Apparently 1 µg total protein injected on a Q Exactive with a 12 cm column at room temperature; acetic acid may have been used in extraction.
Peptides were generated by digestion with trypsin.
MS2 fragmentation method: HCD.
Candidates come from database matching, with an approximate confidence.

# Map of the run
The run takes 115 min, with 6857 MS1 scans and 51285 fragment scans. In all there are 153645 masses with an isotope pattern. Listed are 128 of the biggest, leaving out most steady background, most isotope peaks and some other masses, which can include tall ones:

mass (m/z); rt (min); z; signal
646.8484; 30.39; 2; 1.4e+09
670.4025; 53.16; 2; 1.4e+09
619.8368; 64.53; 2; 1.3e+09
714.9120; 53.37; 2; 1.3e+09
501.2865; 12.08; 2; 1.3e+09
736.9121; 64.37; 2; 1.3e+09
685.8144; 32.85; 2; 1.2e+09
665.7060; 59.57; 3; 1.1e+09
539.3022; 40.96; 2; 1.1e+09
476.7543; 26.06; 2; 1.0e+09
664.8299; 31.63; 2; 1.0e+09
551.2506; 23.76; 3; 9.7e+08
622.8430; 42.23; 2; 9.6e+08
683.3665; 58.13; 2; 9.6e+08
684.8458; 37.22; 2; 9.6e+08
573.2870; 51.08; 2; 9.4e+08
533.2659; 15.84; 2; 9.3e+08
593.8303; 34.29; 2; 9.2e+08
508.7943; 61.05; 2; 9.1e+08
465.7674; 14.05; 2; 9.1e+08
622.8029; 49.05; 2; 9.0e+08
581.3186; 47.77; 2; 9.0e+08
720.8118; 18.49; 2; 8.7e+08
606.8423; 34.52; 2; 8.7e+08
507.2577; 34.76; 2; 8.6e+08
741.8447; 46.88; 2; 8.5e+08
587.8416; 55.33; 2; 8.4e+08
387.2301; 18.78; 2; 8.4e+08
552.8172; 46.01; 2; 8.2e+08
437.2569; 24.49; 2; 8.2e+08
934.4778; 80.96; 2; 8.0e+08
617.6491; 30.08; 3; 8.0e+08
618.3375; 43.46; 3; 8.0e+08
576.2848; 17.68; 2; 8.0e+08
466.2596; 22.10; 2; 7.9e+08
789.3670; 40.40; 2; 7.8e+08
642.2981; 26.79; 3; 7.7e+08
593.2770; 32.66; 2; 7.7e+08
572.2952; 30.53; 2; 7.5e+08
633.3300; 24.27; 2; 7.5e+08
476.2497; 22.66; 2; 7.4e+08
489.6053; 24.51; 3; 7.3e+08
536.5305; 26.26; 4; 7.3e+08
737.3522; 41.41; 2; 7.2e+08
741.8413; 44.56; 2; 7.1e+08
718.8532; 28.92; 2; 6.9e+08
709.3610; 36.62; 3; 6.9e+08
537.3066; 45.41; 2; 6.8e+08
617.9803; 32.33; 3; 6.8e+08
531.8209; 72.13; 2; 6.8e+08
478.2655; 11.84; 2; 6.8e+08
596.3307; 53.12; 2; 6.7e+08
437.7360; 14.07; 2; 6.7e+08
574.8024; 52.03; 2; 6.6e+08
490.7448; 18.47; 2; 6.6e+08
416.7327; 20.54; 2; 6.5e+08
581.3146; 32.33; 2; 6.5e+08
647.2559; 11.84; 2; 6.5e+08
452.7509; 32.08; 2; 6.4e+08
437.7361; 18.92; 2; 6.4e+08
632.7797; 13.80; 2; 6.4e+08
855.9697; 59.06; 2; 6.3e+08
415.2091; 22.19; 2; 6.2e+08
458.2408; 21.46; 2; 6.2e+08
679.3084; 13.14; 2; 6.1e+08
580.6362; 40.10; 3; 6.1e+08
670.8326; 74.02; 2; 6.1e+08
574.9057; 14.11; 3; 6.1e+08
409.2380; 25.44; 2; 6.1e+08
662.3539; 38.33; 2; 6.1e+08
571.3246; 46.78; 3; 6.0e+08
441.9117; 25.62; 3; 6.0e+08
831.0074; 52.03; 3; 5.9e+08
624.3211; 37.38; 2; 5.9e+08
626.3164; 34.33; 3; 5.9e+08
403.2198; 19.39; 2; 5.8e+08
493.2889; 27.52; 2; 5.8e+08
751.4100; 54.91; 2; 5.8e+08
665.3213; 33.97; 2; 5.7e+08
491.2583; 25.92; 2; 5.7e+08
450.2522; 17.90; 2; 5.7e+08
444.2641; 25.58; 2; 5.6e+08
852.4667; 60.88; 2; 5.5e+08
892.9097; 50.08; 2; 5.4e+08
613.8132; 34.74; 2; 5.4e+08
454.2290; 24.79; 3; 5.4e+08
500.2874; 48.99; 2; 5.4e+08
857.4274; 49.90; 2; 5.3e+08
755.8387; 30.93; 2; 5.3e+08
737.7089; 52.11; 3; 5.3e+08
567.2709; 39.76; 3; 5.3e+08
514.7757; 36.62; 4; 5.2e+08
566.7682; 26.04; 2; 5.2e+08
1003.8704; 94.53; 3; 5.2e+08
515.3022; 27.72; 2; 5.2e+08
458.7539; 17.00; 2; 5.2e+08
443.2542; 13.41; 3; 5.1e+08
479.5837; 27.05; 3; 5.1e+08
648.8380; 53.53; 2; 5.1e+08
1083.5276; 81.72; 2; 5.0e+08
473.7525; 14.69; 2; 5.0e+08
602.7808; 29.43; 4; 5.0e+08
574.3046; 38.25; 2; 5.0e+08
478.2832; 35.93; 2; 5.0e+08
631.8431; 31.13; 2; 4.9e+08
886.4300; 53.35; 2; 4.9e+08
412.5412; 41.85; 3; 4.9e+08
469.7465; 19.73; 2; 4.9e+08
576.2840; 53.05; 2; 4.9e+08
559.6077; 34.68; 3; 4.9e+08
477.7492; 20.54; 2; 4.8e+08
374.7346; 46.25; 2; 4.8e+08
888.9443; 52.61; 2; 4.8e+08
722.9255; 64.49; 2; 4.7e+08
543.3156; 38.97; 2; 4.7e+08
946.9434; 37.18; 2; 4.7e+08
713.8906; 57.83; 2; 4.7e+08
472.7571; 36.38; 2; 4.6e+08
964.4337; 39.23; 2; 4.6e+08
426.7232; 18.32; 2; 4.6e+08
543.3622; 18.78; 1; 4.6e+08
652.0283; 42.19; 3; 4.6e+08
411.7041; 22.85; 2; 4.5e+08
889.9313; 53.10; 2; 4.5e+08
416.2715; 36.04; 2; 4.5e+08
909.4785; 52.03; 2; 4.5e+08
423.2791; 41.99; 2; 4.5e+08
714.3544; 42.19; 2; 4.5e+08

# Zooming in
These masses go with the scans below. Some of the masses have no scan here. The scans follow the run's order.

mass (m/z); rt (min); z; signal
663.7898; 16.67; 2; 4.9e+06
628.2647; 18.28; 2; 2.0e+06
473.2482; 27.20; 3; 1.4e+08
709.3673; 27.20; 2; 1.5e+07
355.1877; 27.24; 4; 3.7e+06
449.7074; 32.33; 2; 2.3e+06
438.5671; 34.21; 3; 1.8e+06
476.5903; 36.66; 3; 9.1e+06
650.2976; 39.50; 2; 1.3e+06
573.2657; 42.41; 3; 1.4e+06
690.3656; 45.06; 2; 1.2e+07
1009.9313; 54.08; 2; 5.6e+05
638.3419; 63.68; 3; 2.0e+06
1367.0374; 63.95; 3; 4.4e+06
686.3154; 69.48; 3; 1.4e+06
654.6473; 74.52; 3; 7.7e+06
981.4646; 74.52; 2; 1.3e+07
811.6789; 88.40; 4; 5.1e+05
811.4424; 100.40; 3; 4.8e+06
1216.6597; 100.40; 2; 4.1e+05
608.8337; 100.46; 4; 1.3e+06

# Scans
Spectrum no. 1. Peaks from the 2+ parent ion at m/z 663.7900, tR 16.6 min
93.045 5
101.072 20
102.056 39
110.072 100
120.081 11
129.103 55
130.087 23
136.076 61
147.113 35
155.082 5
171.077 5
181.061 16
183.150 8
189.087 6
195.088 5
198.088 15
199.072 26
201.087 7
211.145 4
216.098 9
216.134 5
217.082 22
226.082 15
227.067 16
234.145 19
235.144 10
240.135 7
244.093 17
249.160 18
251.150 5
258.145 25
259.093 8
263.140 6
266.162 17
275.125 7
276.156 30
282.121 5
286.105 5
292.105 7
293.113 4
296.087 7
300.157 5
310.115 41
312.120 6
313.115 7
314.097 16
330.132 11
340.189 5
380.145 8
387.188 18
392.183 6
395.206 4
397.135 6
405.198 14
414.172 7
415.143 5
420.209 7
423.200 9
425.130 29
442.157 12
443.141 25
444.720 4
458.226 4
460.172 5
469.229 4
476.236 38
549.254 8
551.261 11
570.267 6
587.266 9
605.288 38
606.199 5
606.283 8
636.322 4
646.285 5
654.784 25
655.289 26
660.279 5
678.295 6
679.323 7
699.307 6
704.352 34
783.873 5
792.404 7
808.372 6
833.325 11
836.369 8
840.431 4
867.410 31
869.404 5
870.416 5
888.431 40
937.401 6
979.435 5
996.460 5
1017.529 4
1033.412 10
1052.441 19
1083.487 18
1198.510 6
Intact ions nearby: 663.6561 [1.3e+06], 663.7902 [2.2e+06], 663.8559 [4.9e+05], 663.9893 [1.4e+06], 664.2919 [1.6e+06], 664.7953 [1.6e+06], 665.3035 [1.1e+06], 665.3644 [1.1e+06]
Identified fragments: 147.113 is y1, 276.156 is y2, 405.198 is y3, 476.236 is y4, 605.288 is y5, 704.352 is y6, 867.410 is y7, 996.460 is y8, 1083.487 is y9, 1198.510 is y10, 244.093 is b2, 460.172 is b4, 129.103 is y1-H2O, 130.087 is y1-NH3, 258.145 is y2-H2O, 387.188 is y3-H2O, 458.226 is y4-H2O, 587.266 is y5-H2O, 979.435 is y8-NH3, 226.082 is b2-H2O, 227.067 is b2-NH3, 313.115 is b3-H2O, 314.097 is b3-NH3, 442.157 is b4-H2O, 443.141 is b4-NH3, 606.199 is b5-NH3, 833.325 is b7-H2O, 1033.412 is b9-H2O, 101.072 is a1, 216.098 is a2, 654.784 is precursor-H2O++, 189.087 is int SE-CO, 199.072 is int SE-H2O, 201.087 is int EA, 217.082 is int SE, 235.144 is int YV-CO, 259.093 is int EE, 263.140 is int YV, 293.113 is int EY, 300.157 is int VEA, 312.120 is int EAE-H2O, 330.132 is int EAE, 380.145 is int SEY, 392.183 is int EYV, 102.056 is immonium E, 136.076 is immonium Y, 655.289 is precursor-H2O++ 13C
Plausible peptides:
1. QDSEYVEAEEK - 99%

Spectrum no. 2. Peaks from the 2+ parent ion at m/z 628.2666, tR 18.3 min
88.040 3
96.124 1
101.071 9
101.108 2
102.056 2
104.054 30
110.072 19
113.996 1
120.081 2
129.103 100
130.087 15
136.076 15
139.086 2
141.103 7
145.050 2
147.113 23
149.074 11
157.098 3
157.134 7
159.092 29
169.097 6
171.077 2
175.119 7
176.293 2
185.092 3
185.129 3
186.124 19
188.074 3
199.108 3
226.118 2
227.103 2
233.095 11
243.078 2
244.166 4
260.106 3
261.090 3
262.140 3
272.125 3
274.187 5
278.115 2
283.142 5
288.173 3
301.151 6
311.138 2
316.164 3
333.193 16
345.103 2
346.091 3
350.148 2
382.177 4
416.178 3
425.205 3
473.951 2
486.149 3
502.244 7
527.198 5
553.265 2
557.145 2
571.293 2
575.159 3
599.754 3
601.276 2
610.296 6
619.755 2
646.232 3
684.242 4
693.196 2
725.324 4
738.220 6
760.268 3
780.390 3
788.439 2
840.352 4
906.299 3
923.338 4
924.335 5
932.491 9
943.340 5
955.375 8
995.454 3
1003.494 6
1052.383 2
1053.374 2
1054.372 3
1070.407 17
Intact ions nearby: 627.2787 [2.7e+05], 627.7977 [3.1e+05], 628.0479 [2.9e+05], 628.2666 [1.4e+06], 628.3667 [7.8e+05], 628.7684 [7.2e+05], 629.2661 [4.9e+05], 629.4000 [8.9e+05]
Identified fragments: 147.113 is y1, 333.193 is y2, 610.296 is y4, 725.324 is y5, 840.352 is y6, 955.375 is y7, 1070.407 is y8, 599.754 is y9++, 186.124 is b2, 301.151 is b3, 416.178 is b4, 646.232 is b6, 760.268 is b7, 923.338 is b8, 129.103 is y1-H2O, 130.087 is y1-NH3, 316.164 is y2-NH3, 1053.374 is y8-NH3, 527.198 is y8-NH3++, 169.097 is b2-NH3, 283.142 is b3-H2O, 619.755 is precursor-NH3++, 345.103 is int DDN, 346.091 is int DDD, 88.040 is immonium D, 101.108 is immonium K, 136.076 is immonium Y, 159.092 is immonium W, 1054.372 is y8-NH3 13C
Plausible peptides:
1. GKDDDDNYWK - 99%

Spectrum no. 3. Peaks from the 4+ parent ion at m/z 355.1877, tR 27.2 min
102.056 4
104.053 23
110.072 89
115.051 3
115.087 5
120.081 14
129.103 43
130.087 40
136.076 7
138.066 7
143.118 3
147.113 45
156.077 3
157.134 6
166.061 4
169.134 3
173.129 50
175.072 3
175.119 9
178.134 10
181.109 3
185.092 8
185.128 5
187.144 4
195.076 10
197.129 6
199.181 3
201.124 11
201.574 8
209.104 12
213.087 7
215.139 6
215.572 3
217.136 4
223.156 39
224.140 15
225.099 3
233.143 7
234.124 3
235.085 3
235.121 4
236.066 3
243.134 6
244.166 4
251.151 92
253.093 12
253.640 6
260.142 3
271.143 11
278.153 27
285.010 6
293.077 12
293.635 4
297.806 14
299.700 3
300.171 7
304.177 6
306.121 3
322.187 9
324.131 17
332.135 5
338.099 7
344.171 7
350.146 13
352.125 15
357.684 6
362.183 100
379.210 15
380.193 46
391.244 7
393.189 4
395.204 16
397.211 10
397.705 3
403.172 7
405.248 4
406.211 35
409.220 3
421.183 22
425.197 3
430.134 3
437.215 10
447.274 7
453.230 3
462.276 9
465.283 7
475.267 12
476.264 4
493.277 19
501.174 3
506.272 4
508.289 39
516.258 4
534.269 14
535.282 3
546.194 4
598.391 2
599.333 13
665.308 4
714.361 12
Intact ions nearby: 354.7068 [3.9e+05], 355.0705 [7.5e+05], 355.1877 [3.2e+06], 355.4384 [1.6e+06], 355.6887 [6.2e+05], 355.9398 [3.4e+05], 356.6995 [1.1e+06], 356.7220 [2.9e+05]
Identified fragments: 147.113 is y1, 278.153 is y2, 462.276 is y4, 599.333 is y5, 300.171 is y5++, 714.361 is y6, 357.684 is y6++, 406.211 is y7++, 271.143 is y7+++, 251.151 is b2, 380.193 is b3, 493.277 is b4, 129.103 is y1-H2O, 130.087 is y1-NH3, 260.142 is y2-H2O, 362.183 is b3-H2O, 475.267 is b4-H2O, 223.156 is a2, 465.283 is a4, 157.134 is int AI-CO, 181.109 is int HA-CO, 185.092 is int PD-CO, 185.128 is int AI, 209.104 is int HA, 213.087 is int PD, 215.139 is int LE-CO, 225.099 is int DH-CO, 243.134 is int LE, 253.093 is int DH, 322.187 is int HAI, 324.131 is int DHA, 350.146 is int PDH, 421.183 is int PDHA, 437.215 is int DHAI, 453.230 is int HAIM, 534.269 is int PDHAI, 665.308 is int PDHAIM, 102.056 is immonium E, 104.053 is immonium M, 110.072 is immonium H
Plausible peptides:
1. HLEINPDHAIMK - 99%

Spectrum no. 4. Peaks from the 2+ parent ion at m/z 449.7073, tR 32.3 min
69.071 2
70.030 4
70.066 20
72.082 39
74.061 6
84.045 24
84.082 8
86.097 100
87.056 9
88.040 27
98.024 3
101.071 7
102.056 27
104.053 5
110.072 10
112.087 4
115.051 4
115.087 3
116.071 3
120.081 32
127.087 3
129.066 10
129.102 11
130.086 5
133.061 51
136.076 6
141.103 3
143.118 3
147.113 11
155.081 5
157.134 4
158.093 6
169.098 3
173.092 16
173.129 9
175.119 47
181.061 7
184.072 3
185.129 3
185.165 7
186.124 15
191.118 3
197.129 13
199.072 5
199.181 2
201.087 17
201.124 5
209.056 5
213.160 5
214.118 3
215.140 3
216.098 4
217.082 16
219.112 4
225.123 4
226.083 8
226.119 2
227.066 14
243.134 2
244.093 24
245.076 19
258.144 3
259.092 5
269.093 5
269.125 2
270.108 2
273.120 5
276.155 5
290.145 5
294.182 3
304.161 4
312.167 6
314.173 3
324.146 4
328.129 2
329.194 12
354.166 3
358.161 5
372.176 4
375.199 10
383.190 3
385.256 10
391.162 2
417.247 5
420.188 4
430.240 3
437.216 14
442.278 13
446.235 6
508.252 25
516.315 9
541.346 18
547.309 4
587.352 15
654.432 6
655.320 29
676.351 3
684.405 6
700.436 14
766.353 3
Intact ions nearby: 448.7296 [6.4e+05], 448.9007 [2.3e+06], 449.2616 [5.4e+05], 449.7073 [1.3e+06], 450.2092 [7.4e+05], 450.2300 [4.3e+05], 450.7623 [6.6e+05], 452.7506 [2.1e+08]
Identified fragments: 175.119 is y1, 290.145 is y2, 437.216 is y3, 508.252 is y4, 655.320 is y5, 244.093 is b2, 391.162 is b3, 158.093 is y1-NH3, 273.120 is y2-NH3, 420.188 is y3-NH3, 766.353 is y6-NH3, 383.190 is y6-H2O++, 226.083 is b2-H2O, 227.066 is b2-NH3, 88.040 is a1, 216.098 is a2, 84.045 is immonium Q-NH3, 101.071 is immonium Q, 112.087 is immonium R-NH3, 120.081 is immonium F
Plausible peptides:
1. DQFAFDR - 99%

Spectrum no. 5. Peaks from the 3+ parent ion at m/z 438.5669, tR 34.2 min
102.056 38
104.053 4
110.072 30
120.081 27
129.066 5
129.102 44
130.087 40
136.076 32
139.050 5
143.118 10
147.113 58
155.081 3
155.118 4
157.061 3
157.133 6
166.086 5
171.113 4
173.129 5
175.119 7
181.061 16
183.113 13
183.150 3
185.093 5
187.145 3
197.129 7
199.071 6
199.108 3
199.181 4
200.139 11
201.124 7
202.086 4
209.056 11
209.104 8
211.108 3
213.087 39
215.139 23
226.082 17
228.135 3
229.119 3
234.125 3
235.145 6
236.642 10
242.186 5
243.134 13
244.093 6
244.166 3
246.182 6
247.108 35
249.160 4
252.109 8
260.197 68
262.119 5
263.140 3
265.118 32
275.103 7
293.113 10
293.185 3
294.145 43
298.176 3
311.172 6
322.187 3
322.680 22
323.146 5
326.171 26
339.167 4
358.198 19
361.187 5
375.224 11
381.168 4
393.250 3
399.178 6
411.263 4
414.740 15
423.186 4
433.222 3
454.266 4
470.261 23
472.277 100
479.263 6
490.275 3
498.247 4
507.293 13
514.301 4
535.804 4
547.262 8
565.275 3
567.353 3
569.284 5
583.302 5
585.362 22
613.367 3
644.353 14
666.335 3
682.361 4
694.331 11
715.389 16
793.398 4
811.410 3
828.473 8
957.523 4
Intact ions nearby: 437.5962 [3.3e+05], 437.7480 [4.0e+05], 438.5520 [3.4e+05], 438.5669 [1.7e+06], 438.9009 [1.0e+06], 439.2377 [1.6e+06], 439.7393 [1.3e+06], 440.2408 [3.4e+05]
Identified fragments: 147.113 is y1, 246.182 is y2, 393.250 is y3, 197.129 is y3++, 507.293 is y4, 644.353 is y5, 322.680 is y5++, 715.389 is y6, 358.198 is y6++, 828.473 is y7, 414.740 is y7++, 957.523 is y8, 479.263 is y8++, 535.804 is y9++, 244.093 is b2, 129.102 is y1-H2O, 130.087 is y1-NH3, 470.261 is y8-H2O++, 226.082 is b2-H2O, 339.167 is b3-H2O, 102.056 is a1, 322.187 is int LAH, 323.146 is int AHN, 361.187 is int NFV, 399.178 is int HNF, 498.247 is int HNFV, 110.072 is immonium H, 120.081 is immonium F
Plausible peptides:
1. ENIELAHNFVK - 99%

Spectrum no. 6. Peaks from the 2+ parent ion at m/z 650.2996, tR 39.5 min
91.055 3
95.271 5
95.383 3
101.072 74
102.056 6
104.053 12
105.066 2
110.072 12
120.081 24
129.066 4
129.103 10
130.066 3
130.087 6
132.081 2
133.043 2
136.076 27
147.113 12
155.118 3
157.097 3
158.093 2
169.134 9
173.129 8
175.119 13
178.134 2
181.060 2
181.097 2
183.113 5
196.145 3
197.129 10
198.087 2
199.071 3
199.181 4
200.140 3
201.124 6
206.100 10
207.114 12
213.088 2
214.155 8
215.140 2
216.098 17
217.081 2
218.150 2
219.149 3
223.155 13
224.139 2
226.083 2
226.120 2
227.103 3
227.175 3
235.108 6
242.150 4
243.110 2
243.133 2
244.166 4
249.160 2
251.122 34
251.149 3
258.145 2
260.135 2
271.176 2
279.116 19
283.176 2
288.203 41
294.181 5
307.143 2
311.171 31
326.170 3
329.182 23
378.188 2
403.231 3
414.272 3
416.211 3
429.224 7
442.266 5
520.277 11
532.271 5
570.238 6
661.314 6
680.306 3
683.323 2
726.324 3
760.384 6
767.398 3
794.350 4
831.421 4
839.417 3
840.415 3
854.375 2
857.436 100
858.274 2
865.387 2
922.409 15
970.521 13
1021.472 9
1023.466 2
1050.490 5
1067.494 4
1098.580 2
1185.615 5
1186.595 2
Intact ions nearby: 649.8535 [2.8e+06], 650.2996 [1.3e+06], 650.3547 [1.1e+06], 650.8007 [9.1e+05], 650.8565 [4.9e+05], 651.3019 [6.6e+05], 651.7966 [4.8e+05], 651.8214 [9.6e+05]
Identified fragments: 147.113 is y1, 294.181 is y2, 520.277 is y4, 680.306 is y5, 794.350 is y6, 865.387 is y7, 922.409 is y8, 1021.472 is y9, 279.116 is b2, 378.188 is b3, 129.103 is y1-H2O, 130.087 is y1-NH3, 251.122 is a2, 102.056 is immonium E, 104.053 is immonium M, 120.081 is immonium F, 133.043 is immonium C(cam)
Plausible peptides:
1. MFVGANC[+57.0215]PEFK - 98%

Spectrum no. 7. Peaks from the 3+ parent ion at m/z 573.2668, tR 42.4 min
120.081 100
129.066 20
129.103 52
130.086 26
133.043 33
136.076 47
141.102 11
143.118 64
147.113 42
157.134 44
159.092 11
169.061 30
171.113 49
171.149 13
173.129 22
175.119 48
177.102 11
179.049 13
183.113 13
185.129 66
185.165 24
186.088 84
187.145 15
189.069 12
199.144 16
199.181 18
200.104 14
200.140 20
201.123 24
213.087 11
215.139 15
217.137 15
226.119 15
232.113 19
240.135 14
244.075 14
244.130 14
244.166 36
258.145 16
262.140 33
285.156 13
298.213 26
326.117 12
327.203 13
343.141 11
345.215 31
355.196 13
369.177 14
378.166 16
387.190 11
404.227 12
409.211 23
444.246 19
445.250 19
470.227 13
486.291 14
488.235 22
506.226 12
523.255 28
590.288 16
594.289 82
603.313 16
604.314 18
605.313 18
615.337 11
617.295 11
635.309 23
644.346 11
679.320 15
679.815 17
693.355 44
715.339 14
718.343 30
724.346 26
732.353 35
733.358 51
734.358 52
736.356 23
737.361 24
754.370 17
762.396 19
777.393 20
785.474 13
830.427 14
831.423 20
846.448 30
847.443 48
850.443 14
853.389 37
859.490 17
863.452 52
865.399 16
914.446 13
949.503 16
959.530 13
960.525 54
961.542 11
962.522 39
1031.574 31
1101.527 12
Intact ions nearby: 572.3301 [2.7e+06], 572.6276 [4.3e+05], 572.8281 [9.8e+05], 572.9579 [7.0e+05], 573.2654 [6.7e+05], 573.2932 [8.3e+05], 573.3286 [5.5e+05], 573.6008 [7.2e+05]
Identified fragments: 147.113 is y1, 262.140 is y2, 409.211 is y3, 523.255 is y4, 594.289 is y5, 693.355 is y6, 853.389 is y7, 258.145 is b2, 387.190 is b3, 488.235 is b4, 635.309 is b5, 736.356 is b6, 865.399 is b7, 129.103 is y1-H2O, 130.086 is y1-NH3, 244.130 is y2-H2O, 506.226 is y4-NH3, 240.135 is b2-H2O, 369.177 is b3-H2O, 470.227 is b4-H2O, 617.295 is b5-H2O, 718.343 is b6-H2O, 285.156 is int VAN, 378.166 is int ETF, 120.081 is immonium F, 133.043 is immonium C(cam)
Plausible peptides:
1. KEETFTEC[+57.0215]VANFDK - 99%

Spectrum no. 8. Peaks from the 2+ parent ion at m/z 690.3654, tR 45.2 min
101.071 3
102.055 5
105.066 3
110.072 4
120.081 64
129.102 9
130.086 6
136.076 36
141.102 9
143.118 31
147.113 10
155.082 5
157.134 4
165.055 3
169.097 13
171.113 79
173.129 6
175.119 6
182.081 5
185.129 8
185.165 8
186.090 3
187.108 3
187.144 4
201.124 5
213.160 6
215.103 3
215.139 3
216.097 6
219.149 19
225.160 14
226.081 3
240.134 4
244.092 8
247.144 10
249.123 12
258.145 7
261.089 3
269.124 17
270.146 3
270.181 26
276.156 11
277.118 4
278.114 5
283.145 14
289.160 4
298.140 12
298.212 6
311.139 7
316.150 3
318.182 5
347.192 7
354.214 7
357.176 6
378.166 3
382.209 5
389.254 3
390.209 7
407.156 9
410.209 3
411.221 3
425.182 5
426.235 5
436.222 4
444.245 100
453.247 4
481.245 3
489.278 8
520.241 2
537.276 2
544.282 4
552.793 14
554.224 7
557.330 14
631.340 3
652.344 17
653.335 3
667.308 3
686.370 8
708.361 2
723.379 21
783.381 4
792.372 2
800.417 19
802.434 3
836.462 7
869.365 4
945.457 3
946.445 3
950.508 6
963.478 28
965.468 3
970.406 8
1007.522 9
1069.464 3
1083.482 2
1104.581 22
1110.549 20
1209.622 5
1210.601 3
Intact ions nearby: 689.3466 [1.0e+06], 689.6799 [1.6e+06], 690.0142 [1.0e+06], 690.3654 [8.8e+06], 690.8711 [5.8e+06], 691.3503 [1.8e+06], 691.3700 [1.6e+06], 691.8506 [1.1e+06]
Identified fragments: 147.113 is y1, 276.156 is y2, 347.192 is y3, 444.245 is y4, 557.330 is y5, 686.370 is y6, 800.417 is y7, 963.478 is y8, 1110.549 is y9, 1209.622 is y10, 171.113 is b2, 270.181 is b3, 1104.581 is b10, 129.102 is y1-H2O, 130.086 is y1-NH3, 258.145 is y2-H2O, 426.235 is y4-H2O, 783.381 is y7-NH3, 946.445 is y8-NH3, 143.118 is a2, 141.102 is int PA-CO, 169.097 is int PA, 216.097 is int NE-CO, 219.149 is int VF-CO, 226.081 is int NE-H2O, 244.092 is int NE, 247.144 is int VF, 278.114 is int YN, 283.145 is int FY-CO, 298.140 is int PAE, 311.139 is int FY, 318.182 is int AVF, 357.176 is int NEL, 407.156 is int YNE, 410.209 is int VFY, 411.221 is int ELPA, 425.182 is int FYN, 481.245 is int AVFY, 520.241 is int YNEL, 554.224 is int FYNE, 102.055 is immonium E, 120.081 is immonium F, 136.076 is immonium Y
Plausible peptides:
1. VAVFYNELPAEK - 99%
Likely also present: FEPGNLAYVTGGR, charge 2, m/z 690.85; its peaks: 175.119 is y1, 277.118 is b2, 289.160 is y3, 390.209 is y4, 489.278 is y5, 652.344 is y6, 723.379 is y7, 836.462 is y8, 950.508 is y9, 1007.522 is y10

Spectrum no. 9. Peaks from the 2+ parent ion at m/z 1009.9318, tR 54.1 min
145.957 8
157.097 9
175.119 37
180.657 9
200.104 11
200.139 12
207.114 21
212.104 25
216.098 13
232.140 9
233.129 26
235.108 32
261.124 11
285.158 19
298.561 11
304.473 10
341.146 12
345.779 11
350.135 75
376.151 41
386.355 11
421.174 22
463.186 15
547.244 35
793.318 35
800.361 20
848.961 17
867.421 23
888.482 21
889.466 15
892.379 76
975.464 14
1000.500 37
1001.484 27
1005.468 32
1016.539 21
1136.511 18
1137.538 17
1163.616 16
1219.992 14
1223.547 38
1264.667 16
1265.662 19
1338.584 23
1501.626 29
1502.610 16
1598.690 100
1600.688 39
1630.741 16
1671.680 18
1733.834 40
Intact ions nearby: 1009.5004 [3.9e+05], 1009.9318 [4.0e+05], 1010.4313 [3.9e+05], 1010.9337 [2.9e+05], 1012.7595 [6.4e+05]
Identified fragments: 175.119 is y1, 547.244 is y4, 793.318 is y6, 892.379 is y7, 1005.468 is y8, 1136.511 is y9, 1223.547 is y10, 1338.584 is y11, 1501.626 is y12, 1598.690 is y13, 235.108 is b2, 350.135 is b3, 421.174 is b4, 207.114 is a2, 233.129 is int PY-CO, 261.124 is int PY, 376.151 is int PYD, 463.186 is int PYDS
Plausible peptides:
1. YADAPYDSMIVMDEQDR - 99%

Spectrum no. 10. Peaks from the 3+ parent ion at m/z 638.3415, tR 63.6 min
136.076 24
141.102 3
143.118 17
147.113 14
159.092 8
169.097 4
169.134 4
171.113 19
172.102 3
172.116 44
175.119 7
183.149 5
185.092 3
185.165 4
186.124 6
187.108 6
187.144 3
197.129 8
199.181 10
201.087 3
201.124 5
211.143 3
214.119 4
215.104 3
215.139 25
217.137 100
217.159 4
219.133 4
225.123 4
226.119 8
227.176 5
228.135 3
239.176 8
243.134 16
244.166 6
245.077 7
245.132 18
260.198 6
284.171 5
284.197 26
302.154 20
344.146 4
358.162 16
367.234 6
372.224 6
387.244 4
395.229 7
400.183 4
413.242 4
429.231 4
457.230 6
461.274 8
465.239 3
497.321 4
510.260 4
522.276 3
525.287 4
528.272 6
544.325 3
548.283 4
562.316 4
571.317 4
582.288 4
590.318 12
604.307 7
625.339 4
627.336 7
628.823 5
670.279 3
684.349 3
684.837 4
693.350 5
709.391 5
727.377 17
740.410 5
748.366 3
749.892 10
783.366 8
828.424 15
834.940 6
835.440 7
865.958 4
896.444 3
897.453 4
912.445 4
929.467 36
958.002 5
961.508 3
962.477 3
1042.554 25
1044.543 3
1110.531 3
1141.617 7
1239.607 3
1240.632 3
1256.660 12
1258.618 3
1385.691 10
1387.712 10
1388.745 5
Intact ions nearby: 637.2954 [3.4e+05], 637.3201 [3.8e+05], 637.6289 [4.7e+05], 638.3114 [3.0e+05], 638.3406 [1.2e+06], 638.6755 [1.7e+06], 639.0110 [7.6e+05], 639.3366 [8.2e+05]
Identified fragments: 147.113 is y1, 260.198 is y2, 461.274 is y4, 590.318 is y5, 727.377 is y6, 828.424 is y7, 929.467 is y8, 465.239 is y8++, 1042.554 is y9, 1141.617 is y10, 571.317 is y10++, 1256.660 is y11, 628.823 is y11++, 1385.691 is y12, 693.350 is y12++, 749.892 is y13++, 834.940 is y15++, 245.132 is b2, 302.154 is b3, 912.445 is y8-NH3, 562.316 is y10-H2O++, 1239.607 is y11-NH3, 684.349 is y12-H2O++, 684.837 is y12-NH3++, 217.137 is a2, 143.118 is int IG-CO, 171.113 is int IG, 187.108 is int DV-CO, 187.144 is int IT-CO, 197.129 is int IT-H2O, 199.181 is int LL-CO, 215.104 is int DV, 215.139 is int IT, 225.123 is int LE-H2O, 227.176 is int LL, 228.135 is int NI, 243.134 is int LE, 245.077 is int ED, 284.197 is int IGL, 344.146 is int EDV, 358.162 is int LED, 413.242 is int GLLE, 457.230 is int LEDV, 835.440 is y15++ 13C
Plausible peptides:
1. MIGLLEDVITTHESNIK - 99%

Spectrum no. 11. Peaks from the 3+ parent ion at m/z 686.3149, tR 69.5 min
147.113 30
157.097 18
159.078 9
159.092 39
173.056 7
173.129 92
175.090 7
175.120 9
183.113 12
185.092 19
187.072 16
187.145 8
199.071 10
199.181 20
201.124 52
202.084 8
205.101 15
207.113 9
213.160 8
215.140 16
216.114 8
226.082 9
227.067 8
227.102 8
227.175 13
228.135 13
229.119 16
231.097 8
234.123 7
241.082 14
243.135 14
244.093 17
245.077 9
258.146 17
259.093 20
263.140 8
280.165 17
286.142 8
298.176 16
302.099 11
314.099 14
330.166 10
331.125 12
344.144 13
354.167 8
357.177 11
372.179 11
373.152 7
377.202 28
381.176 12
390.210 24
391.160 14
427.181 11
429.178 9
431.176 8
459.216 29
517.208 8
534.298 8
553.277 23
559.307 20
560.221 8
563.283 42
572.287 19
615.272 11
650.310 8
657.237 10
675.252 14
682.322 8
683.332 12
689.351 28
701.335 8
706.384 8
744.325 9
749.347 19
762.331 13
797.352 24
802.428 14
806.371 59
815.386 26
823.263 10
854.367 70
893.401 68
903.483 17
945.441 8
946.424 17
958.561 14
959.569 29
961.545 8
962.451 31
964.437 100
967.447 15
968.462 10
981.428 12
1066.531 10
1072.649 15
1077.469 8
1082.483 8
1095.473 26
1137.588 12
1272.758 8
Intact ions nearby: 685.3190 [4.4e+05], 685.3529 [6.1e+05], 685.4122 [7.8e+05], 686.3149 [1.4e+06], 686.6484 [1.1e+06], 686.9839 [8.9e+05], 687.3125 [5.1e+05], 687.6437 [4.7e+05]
Identified fragments: 147.113 is y1, 377.202 is y3, 563.283 is y4, 749.347 is y6, 806.371 is y7, 893.401 is y8, 964.437 is y9, 1095.473 is y10, 201.124 is b2, 330.166 is b3, 701.335 is b6, 815.386 is b7, 962.451 is b8, 258.146 is y2-H2O, 946.424 is y9-H2O, 1077.469 is y10-H2O, 183.113 is b2-H2O, 683.332 is b6-H2O, 173.129 is a2, 159.078 is int AS, 187.072 is int GE, 202.084 is int SGG, 215.140 is int EI-CO, 226.082 is int EN-H2O, 229.119 is int VE, 231.097 is int TE, 241.082 is int EE-H2O, 243.135 is int EI, 244.093 is int EN, 259.093 is int EE, 331.125 is int SGGE, 354.167 is int EEI-H2O, 357.177 is int IEN, 372.179 is int EEI, 373.152 is int GEW, 391.160 is int ENF, 159.092 is immonium W
Plausible peptides:
1. TVEEIENFMASGGEWTEK - 99%

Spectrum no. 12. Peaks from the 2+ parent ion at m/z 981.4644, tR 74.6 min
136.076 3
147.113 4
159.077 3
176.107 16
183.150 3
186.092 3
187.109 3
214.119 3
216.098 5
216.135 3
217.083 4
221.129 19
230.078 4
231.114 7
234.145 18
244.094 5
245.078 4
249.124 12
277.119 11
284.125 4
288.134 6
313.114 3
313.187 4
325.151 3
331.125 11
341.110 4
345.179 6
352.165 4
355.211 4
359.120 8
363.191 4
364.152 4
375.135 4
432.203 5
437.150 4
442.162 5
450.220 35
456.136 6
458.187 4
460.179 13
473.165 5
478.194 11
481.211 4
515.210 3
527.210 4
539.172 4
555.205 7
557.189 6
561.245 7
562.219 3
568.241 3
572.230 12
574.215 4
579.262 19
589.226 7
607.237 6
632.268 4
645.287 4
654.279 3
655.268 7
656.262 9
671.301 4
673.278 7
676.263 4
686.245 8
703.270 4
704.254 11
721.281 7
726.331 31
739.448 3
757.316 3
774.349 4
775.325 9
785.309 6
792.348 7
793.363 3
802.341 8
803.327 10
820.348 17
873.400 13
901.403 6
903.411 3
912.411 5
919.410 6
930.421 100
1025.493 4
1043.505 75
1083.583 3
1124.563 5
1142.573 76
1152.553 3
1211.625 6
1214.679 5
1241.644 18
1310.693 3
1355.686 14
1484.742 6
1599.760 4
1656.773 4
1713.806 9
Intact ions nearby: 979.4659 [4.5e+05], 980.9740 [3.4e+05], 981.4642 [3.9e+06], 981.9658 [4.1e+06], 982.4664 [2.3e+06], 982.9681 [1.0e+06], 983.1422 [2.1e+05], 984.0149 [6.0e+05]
Identified fragments: 147.113 is y1, 234.145 is y2, 363.191 is y3, 450.220 is y4, 579.262 is y5, 726.331 is y6, 873.400 is y7, 930.421 is y8, 1043.505 is y9, 1142.573 is y10, 1241.644 is y11, 1355.686 is y12, 1484.742 is y13, 1656.773 is y15, 1713.806 is y16, 249.124 is b2, 478.194 is b5, 607.237 is b6, 721.281 is b7, 820.348 is b8, 919.410 is b9, 216.135 is y2-H2O, 345.179 is y3-H2O, 912.411 is y8-H2O, 1025.493 is y9-H2O, 1124.563 is y10-H2O, 231.114 is b2-H2O, 288.134 is b3-H2O, 460.179 is b5-H2O, 589.226 is b6-H2O, 703.270 is b7-H2O, 704.254 is b7-NH3, 802.341 is b8-H2O, 803.327 is b8-NH3, 901.403 is b9-H2O, 221.129 is a2, 792.348 is a8, 159.077 is int TG, 214.119 is int NV, 216.098 is int TGG, 217.083 is int ES, 230.078 is int GGD, 244.094 is int EN, 245.078 is int DE, 277.119 is int FE, 313.187 is int NVV, 331.125 is int TGGD, 341.110 is int DEN-H2O, 352.165 is int GFF, 359.120 is int DEN, 364.152 is int FES, 458.187 is int DENV, 481.211 is int GFFE
Plausible peptides:
1. FTGGDENVVIGFFESESK - 99%

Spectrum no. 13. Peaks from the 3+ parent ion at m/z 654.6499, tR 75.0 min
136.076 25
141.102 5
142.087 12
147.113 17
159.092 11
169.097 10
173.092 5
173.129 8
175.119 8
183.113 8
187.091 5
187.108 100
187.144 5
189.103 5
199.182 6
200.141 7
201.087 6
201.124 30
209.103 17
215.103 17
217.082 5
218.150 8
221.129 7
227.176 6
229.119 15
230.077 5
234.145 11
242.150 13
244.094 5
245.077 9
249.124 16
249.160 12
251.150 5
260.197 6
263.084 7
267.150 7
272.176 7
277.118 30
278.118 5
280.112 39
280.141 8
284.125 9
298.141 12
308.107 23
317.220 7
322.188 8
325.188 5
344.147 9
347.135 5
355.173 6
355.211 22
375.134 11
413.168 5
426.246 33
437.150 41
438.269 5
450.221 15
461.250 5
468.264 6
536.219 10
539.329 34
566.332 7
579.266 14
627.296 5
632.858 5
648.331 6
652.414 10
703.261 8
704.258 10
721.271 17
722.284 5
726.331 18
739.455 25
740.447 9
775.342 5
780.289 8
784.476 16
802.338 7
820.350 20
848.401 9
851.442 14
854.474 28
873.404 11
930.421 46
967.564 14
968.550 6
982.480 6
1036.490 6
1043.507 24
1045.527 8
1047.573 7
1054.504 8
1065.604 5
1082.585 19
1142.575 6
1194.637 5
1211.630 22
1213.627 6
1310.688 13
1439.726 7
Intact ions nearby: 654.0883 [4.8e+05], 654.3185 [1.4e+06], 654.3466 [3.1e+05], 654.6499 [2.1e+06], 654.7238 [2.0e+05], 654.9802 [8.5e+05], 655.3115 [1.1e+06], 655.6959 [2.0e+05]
The same neutral mass as scan 12, in a different charge state and at about the same time. The peaks in common include that scan's y2, y4, y5, y6, y7, y8, y9 and y10.
Identified fragments: 147.113 is y1, 234.145 is y2, 450.221 is y4, 579.266 is y5, 726.331 is y6, 873.404 is y7, 930.421 is y8, 1043.507 is y9, 1142.575 is y10, 249.124 is b2, 820.350 is b8, 173.092 is y3-H2O++, 848.401 is y16-H2O++, 704.258 is b7-NH3, 802.338 is b8-H2O, 221.129 is a2, 230.077 is int GGD
Plausible peptides:
1. FTGGDENVVIGFFESESK - 90%

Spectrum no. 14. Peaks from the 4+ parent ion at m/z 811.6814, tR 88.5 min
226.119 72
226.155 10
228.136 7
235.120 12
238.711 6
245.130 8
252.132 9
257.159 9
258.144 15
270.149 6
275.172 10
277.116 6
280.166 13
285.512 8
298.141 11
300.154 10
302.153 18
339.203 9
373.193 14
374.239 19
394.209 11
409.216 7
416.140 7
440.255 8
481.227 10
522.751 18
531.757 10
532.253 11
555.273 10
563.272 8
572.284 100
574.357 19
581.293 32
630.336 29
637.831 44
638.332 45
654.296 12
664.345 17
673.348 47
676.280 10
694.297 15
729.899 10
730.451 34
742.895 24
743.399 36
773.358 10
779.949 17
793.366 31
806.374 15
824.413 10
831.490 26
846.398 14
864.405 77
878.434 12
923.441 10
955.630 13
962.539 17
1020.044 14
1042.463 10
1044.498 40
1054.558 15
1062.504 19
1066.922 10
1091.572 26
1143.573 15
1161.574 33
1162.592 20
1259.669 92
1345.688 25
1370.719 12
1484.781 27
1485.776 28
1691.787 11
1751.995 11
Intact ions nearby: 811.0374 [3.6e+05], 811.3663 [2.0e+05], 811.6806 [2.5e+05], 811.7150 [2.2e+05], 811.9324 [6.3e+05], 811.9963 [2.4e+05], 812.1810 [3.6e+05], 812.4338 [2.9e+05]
Identified fragments: 275.172 is y2, 374.239 is y3, 574.357 is y5, 730.451 is y7, 831.490 is y8, 962.539 is y9, 1091.572 is y10, 1162.592 is y11, 1259.669 is y12, 630.336 is y12++, 1484.781 is y14, 742.895 is y14++, 235.120 is b2, 694.297 is b6, 793.366 is b7, 864.405 is b8, 481.227 is b9++, 1062.504 is b10, 531.757 is b10++, 1161.574 is b11, 581.293 is b11++, 637.831 is b12++, 1345.688 is b13, 673.348 is b13++, 729.899 is b14++, 257.159 is y2-H2O, 258.144 is y2-NH3, 1370.719 is y13-NH3, 676.280 is b6-H2O, 846.398 is b8-H2O, 1044.498 is b10-H2O, 522.751 is b10-H2O++, 1143.573 is b11-H2O, 572.284 is b11-H2O++, 664.345 is b13-H2O++, 226.119 is int PQ, 228.136 is int VQ, 245.130 is int IM, 298.141 is int PAE, 302.153 is int IMG, 339.203 is int LPQ, 373.193 is int AIMG, 394.209 is int PQPA, 654.296 is int PQPAEM, 638.332 is b12++ 13C, 743.399 is y14++ 13C, 1485.776 is y14 13C
Plausible peptides:
1. HPALC[+57.0215]DVAPTVLAIMGLPQPAEMTGVSIVQK - 99%

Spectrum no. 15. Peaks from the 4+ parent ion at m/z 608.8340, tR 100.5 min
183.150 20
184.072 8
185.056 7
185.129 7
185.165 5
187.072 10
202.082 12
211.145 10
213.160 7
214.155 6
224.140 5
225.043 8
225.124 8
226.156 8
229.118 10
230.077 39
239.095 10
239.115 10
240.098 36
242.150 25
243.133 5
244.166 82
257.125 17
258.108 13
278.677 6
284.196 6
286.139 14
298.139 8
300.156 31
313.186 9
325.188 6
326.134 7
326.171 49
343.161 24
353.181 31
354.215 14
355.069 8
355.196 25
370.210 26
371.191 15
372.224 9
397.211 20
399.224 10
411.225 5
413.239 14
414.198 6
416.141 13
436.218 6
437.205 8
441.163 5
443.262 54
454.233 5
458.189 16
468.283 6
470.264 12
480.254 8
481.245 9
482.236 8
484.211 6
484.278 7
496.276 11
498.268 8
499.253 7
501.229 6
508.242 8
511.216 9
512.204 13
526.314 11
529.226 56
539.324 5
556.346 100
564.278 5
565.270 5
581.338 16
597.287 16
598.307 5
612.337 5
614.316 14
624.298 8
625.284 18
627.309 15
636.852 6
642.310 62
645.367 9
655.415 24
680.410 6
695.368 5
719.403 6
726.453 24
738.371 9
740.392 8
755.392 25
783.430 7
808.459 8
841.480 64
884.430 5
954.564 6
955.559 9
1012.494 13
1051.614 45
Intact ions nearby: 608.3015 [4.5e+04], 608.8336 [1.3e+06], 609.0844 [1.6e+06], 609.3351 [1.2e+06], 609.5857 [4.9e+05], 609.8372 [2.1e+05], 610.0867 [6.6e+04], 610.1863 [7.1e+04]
Identified fragments: 244.166 is y2, 372.224 is y3, 443.262 is y4, 556.346 is y5, 278.677 is y5++, 655.415 is y6, 726.453 is y7, 841.480 is y8, 954.564 is y9, 1051.614 is y10, 526.314 is y10++, 230.077 is b2, 343.161 is b3, 458.189 is b4, 529.226 is b5, 642.310 is b6, 755.392 is b7, 884.430 is b8, 1012.494 is b9, 226.156 is y2-H2O, 354.215 is y3-H2O, 355.196 is y3-NH3, 539.324 is y5-NH3, 581.338 is y11-H2O++, 645.367 is y12-H2O++, 326.134 is b3-NH3, 441.163 is b4-NH3, 511.216 is b5-H2O, 512.204 is b5-NH3, 624.298 is b6-H2O, 625.284 is b6-NH3, 738.371 is b7-NH3, 202.082 is a2, 501.229 is a5, 614.316 is a6, 183.150 is int PL-CO, 185.129 is int AL, 185.165 is int VL-CO, 187.072 is int DA, 211.145 is int PL, 213.160 is int VL, 214.155 is int QL-CO, 225.124 is int IE-H2O, 229.118 is int DI, 240.098 is int EQ-H2O, 242.150 is int QL, 243.133 is int IE, 257.125 is int QQ, 258.108 is int EQ, 284.196 is int AVL, 286.139 is int DAV, 300.156 is int IDA, 313.186 is int LAQ, 326.171 is int PLD, 353.181 is int IEQ-H2O, 370.210 is int QLQ, 371.191 is int IEQ, 397.211 is int PLDA, 399.224 is int LDAV, 413.239 is int IDAL, 454.233 is int QPLD, 484.278 is int LIEQ, 496.276 is int PLDAV, 498.268 is int QLQQ, 499.253 is int EQLQ
Plausible peptides:
1. NDIDALIEQLQQPLDAVLAQPK - 99%

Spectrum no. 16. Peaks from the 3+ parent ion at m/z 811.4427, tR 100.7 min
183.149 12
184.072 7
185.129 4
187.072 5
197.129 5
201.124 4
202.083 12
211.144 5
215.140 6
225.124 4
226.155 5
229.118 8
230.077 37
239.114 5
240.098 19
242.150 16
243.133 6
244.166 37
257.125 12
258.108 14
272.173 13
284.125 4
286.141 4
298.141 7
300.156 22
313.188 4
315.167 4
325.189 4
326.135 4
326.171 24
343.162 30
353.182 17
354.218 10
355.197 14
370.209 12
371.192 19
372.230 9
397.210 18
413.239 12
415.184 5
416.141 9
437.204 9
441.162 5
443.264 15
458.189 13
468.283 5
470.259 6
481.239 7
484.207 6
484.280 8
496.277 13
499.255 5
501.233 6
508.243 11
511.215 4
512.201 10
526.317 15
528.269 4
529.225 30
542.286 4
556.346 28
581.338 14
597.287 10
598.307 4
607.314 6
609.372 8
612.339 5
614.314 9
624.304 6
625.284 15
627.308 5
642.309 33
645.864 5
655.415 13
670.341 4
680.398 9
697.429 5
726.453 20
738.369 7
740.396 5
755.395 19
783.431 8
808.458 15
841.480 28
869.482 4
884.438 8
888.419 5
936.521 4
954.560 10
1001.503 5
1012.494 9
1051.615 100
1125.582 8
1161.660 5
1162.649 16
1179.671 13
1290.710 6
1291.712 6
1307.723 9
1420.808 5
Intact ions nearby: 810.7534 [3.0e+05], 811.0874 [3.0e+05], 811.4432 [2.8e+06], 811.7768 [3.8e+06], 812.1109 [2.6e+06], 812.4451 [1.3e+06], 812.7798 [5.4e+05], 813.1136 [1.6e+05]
Same neutral mass as scan 15, at another charge and at about the same time. Shared peaks include scan 15's y4, y5, y6, y7, y8, y9, y10 and y10++.
Identified fragments: 244.166 is y2, 443.264 is y4, 556.346 is y5, 655.415 is y6, 726.453 is y7, 841.480 is y8, 954.560 is y9, 1051.615 is y10, 526.317 is y10++, 1179.671 is y11, 1307.723 is y12, 1420.808 is y13, 230.077 is b2, 343.162 is b3, 458.189 is b4, 529.225 is b5, 642.309 is b6, 755.395 is b7, 884.438 is b8, 1012.494 is b9, 1125.582 is b10, 226.155 is y2-H2O, 355.197 is y3-NH3, 1161.660 is y11-H2O, 1162.649 is y11-NH3, 581.338 is y11-H2O++, 1290.710 is y12-NH3, 326.135 is b3-NH3, 441.162 is b4-NH3, 511.215 is b5-H2O, 512.201 is b5-NH3, 624.304 is b6-H2O, 625.284 is b6-NH3, 738.369 is b7-NH3, 202.083 is a2, 315.167 is a3, 501.233 is a5, 614.314 is a6, 183.149 is int PL-CO, 185.129 is int AL, 187.072 is int DA, 201.124 is int DI-CO, 211.144 is int PL, 215.140 is int IE-CO, 225.124 is int IE-H2O, 229.118 is int DI, 240.098 is int EQ-H2O, 242.150 is int QL, 243.133 is int IE, 257.125 is int QQ, 258.108 is int EQ, 286.141 is int DAV, 300.156 is int IDA, 313.188 is int LAQ, 326.171 is int PLD, 353.182 is int IEQ-H2O, 370.209 is int QLQ, 371.192 is int IEQ, 397.210 is int PLDA, 413.239 is int IDAL, 415.184 is int DIDA, 484.280 is int LIEQ, 496.277 is int PLDAV, 499.255 is int EQLQ, 1291.712 is y12-NH3 13C
Plausible peptides:
1. NDIDALIEQLQQPLDAVLAQPK - 99%

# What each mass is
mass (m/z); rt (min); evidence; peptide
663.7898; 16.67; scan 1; QDSEYVEAEEK
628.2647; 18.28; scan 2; GKDDDDNYWK
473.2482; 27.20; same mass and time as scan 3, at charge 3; HLEINPDHAIMK
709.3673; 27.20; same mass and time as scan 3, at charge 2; HLEINPDHAIMK
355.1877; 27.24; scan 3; HLEINPDHAIMK
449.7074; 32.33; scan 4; DQFAFDR
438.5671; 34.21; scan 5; ENIELAHNFVK
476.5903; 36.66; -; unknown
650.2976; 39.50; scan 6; MFVGANC[+57.0215]PEFK
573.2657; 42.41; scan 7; KEETFTEC[+57.0215]VANFDK
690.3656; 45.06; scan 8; VAVFYNELPAEK
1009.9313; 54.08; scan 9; YADAPYDSMIVMDEQDR
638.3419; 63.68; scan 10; MIGLLEDVITTHESNIK
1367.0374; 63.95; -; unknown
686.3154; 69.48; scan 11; TVEEIENFMASGGEWTEK
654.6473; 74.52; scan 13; FTGGDENVVIGFFESESK
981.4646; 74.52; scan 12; FTGGDENVVIGFFESESK
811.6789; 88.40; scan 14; HPALC[+57.0215]DVAPTVLAIMGLPQPAEMTGVSIVQK
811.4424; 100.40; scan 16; NDIDALIEQLQQPLDAVLAQPK
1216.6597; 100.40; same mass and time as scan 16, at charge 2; NDIDALIEQLQQPLDAVLAQPK
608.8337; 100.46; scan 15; NDIDALIEQLQQPLDAVLAQPK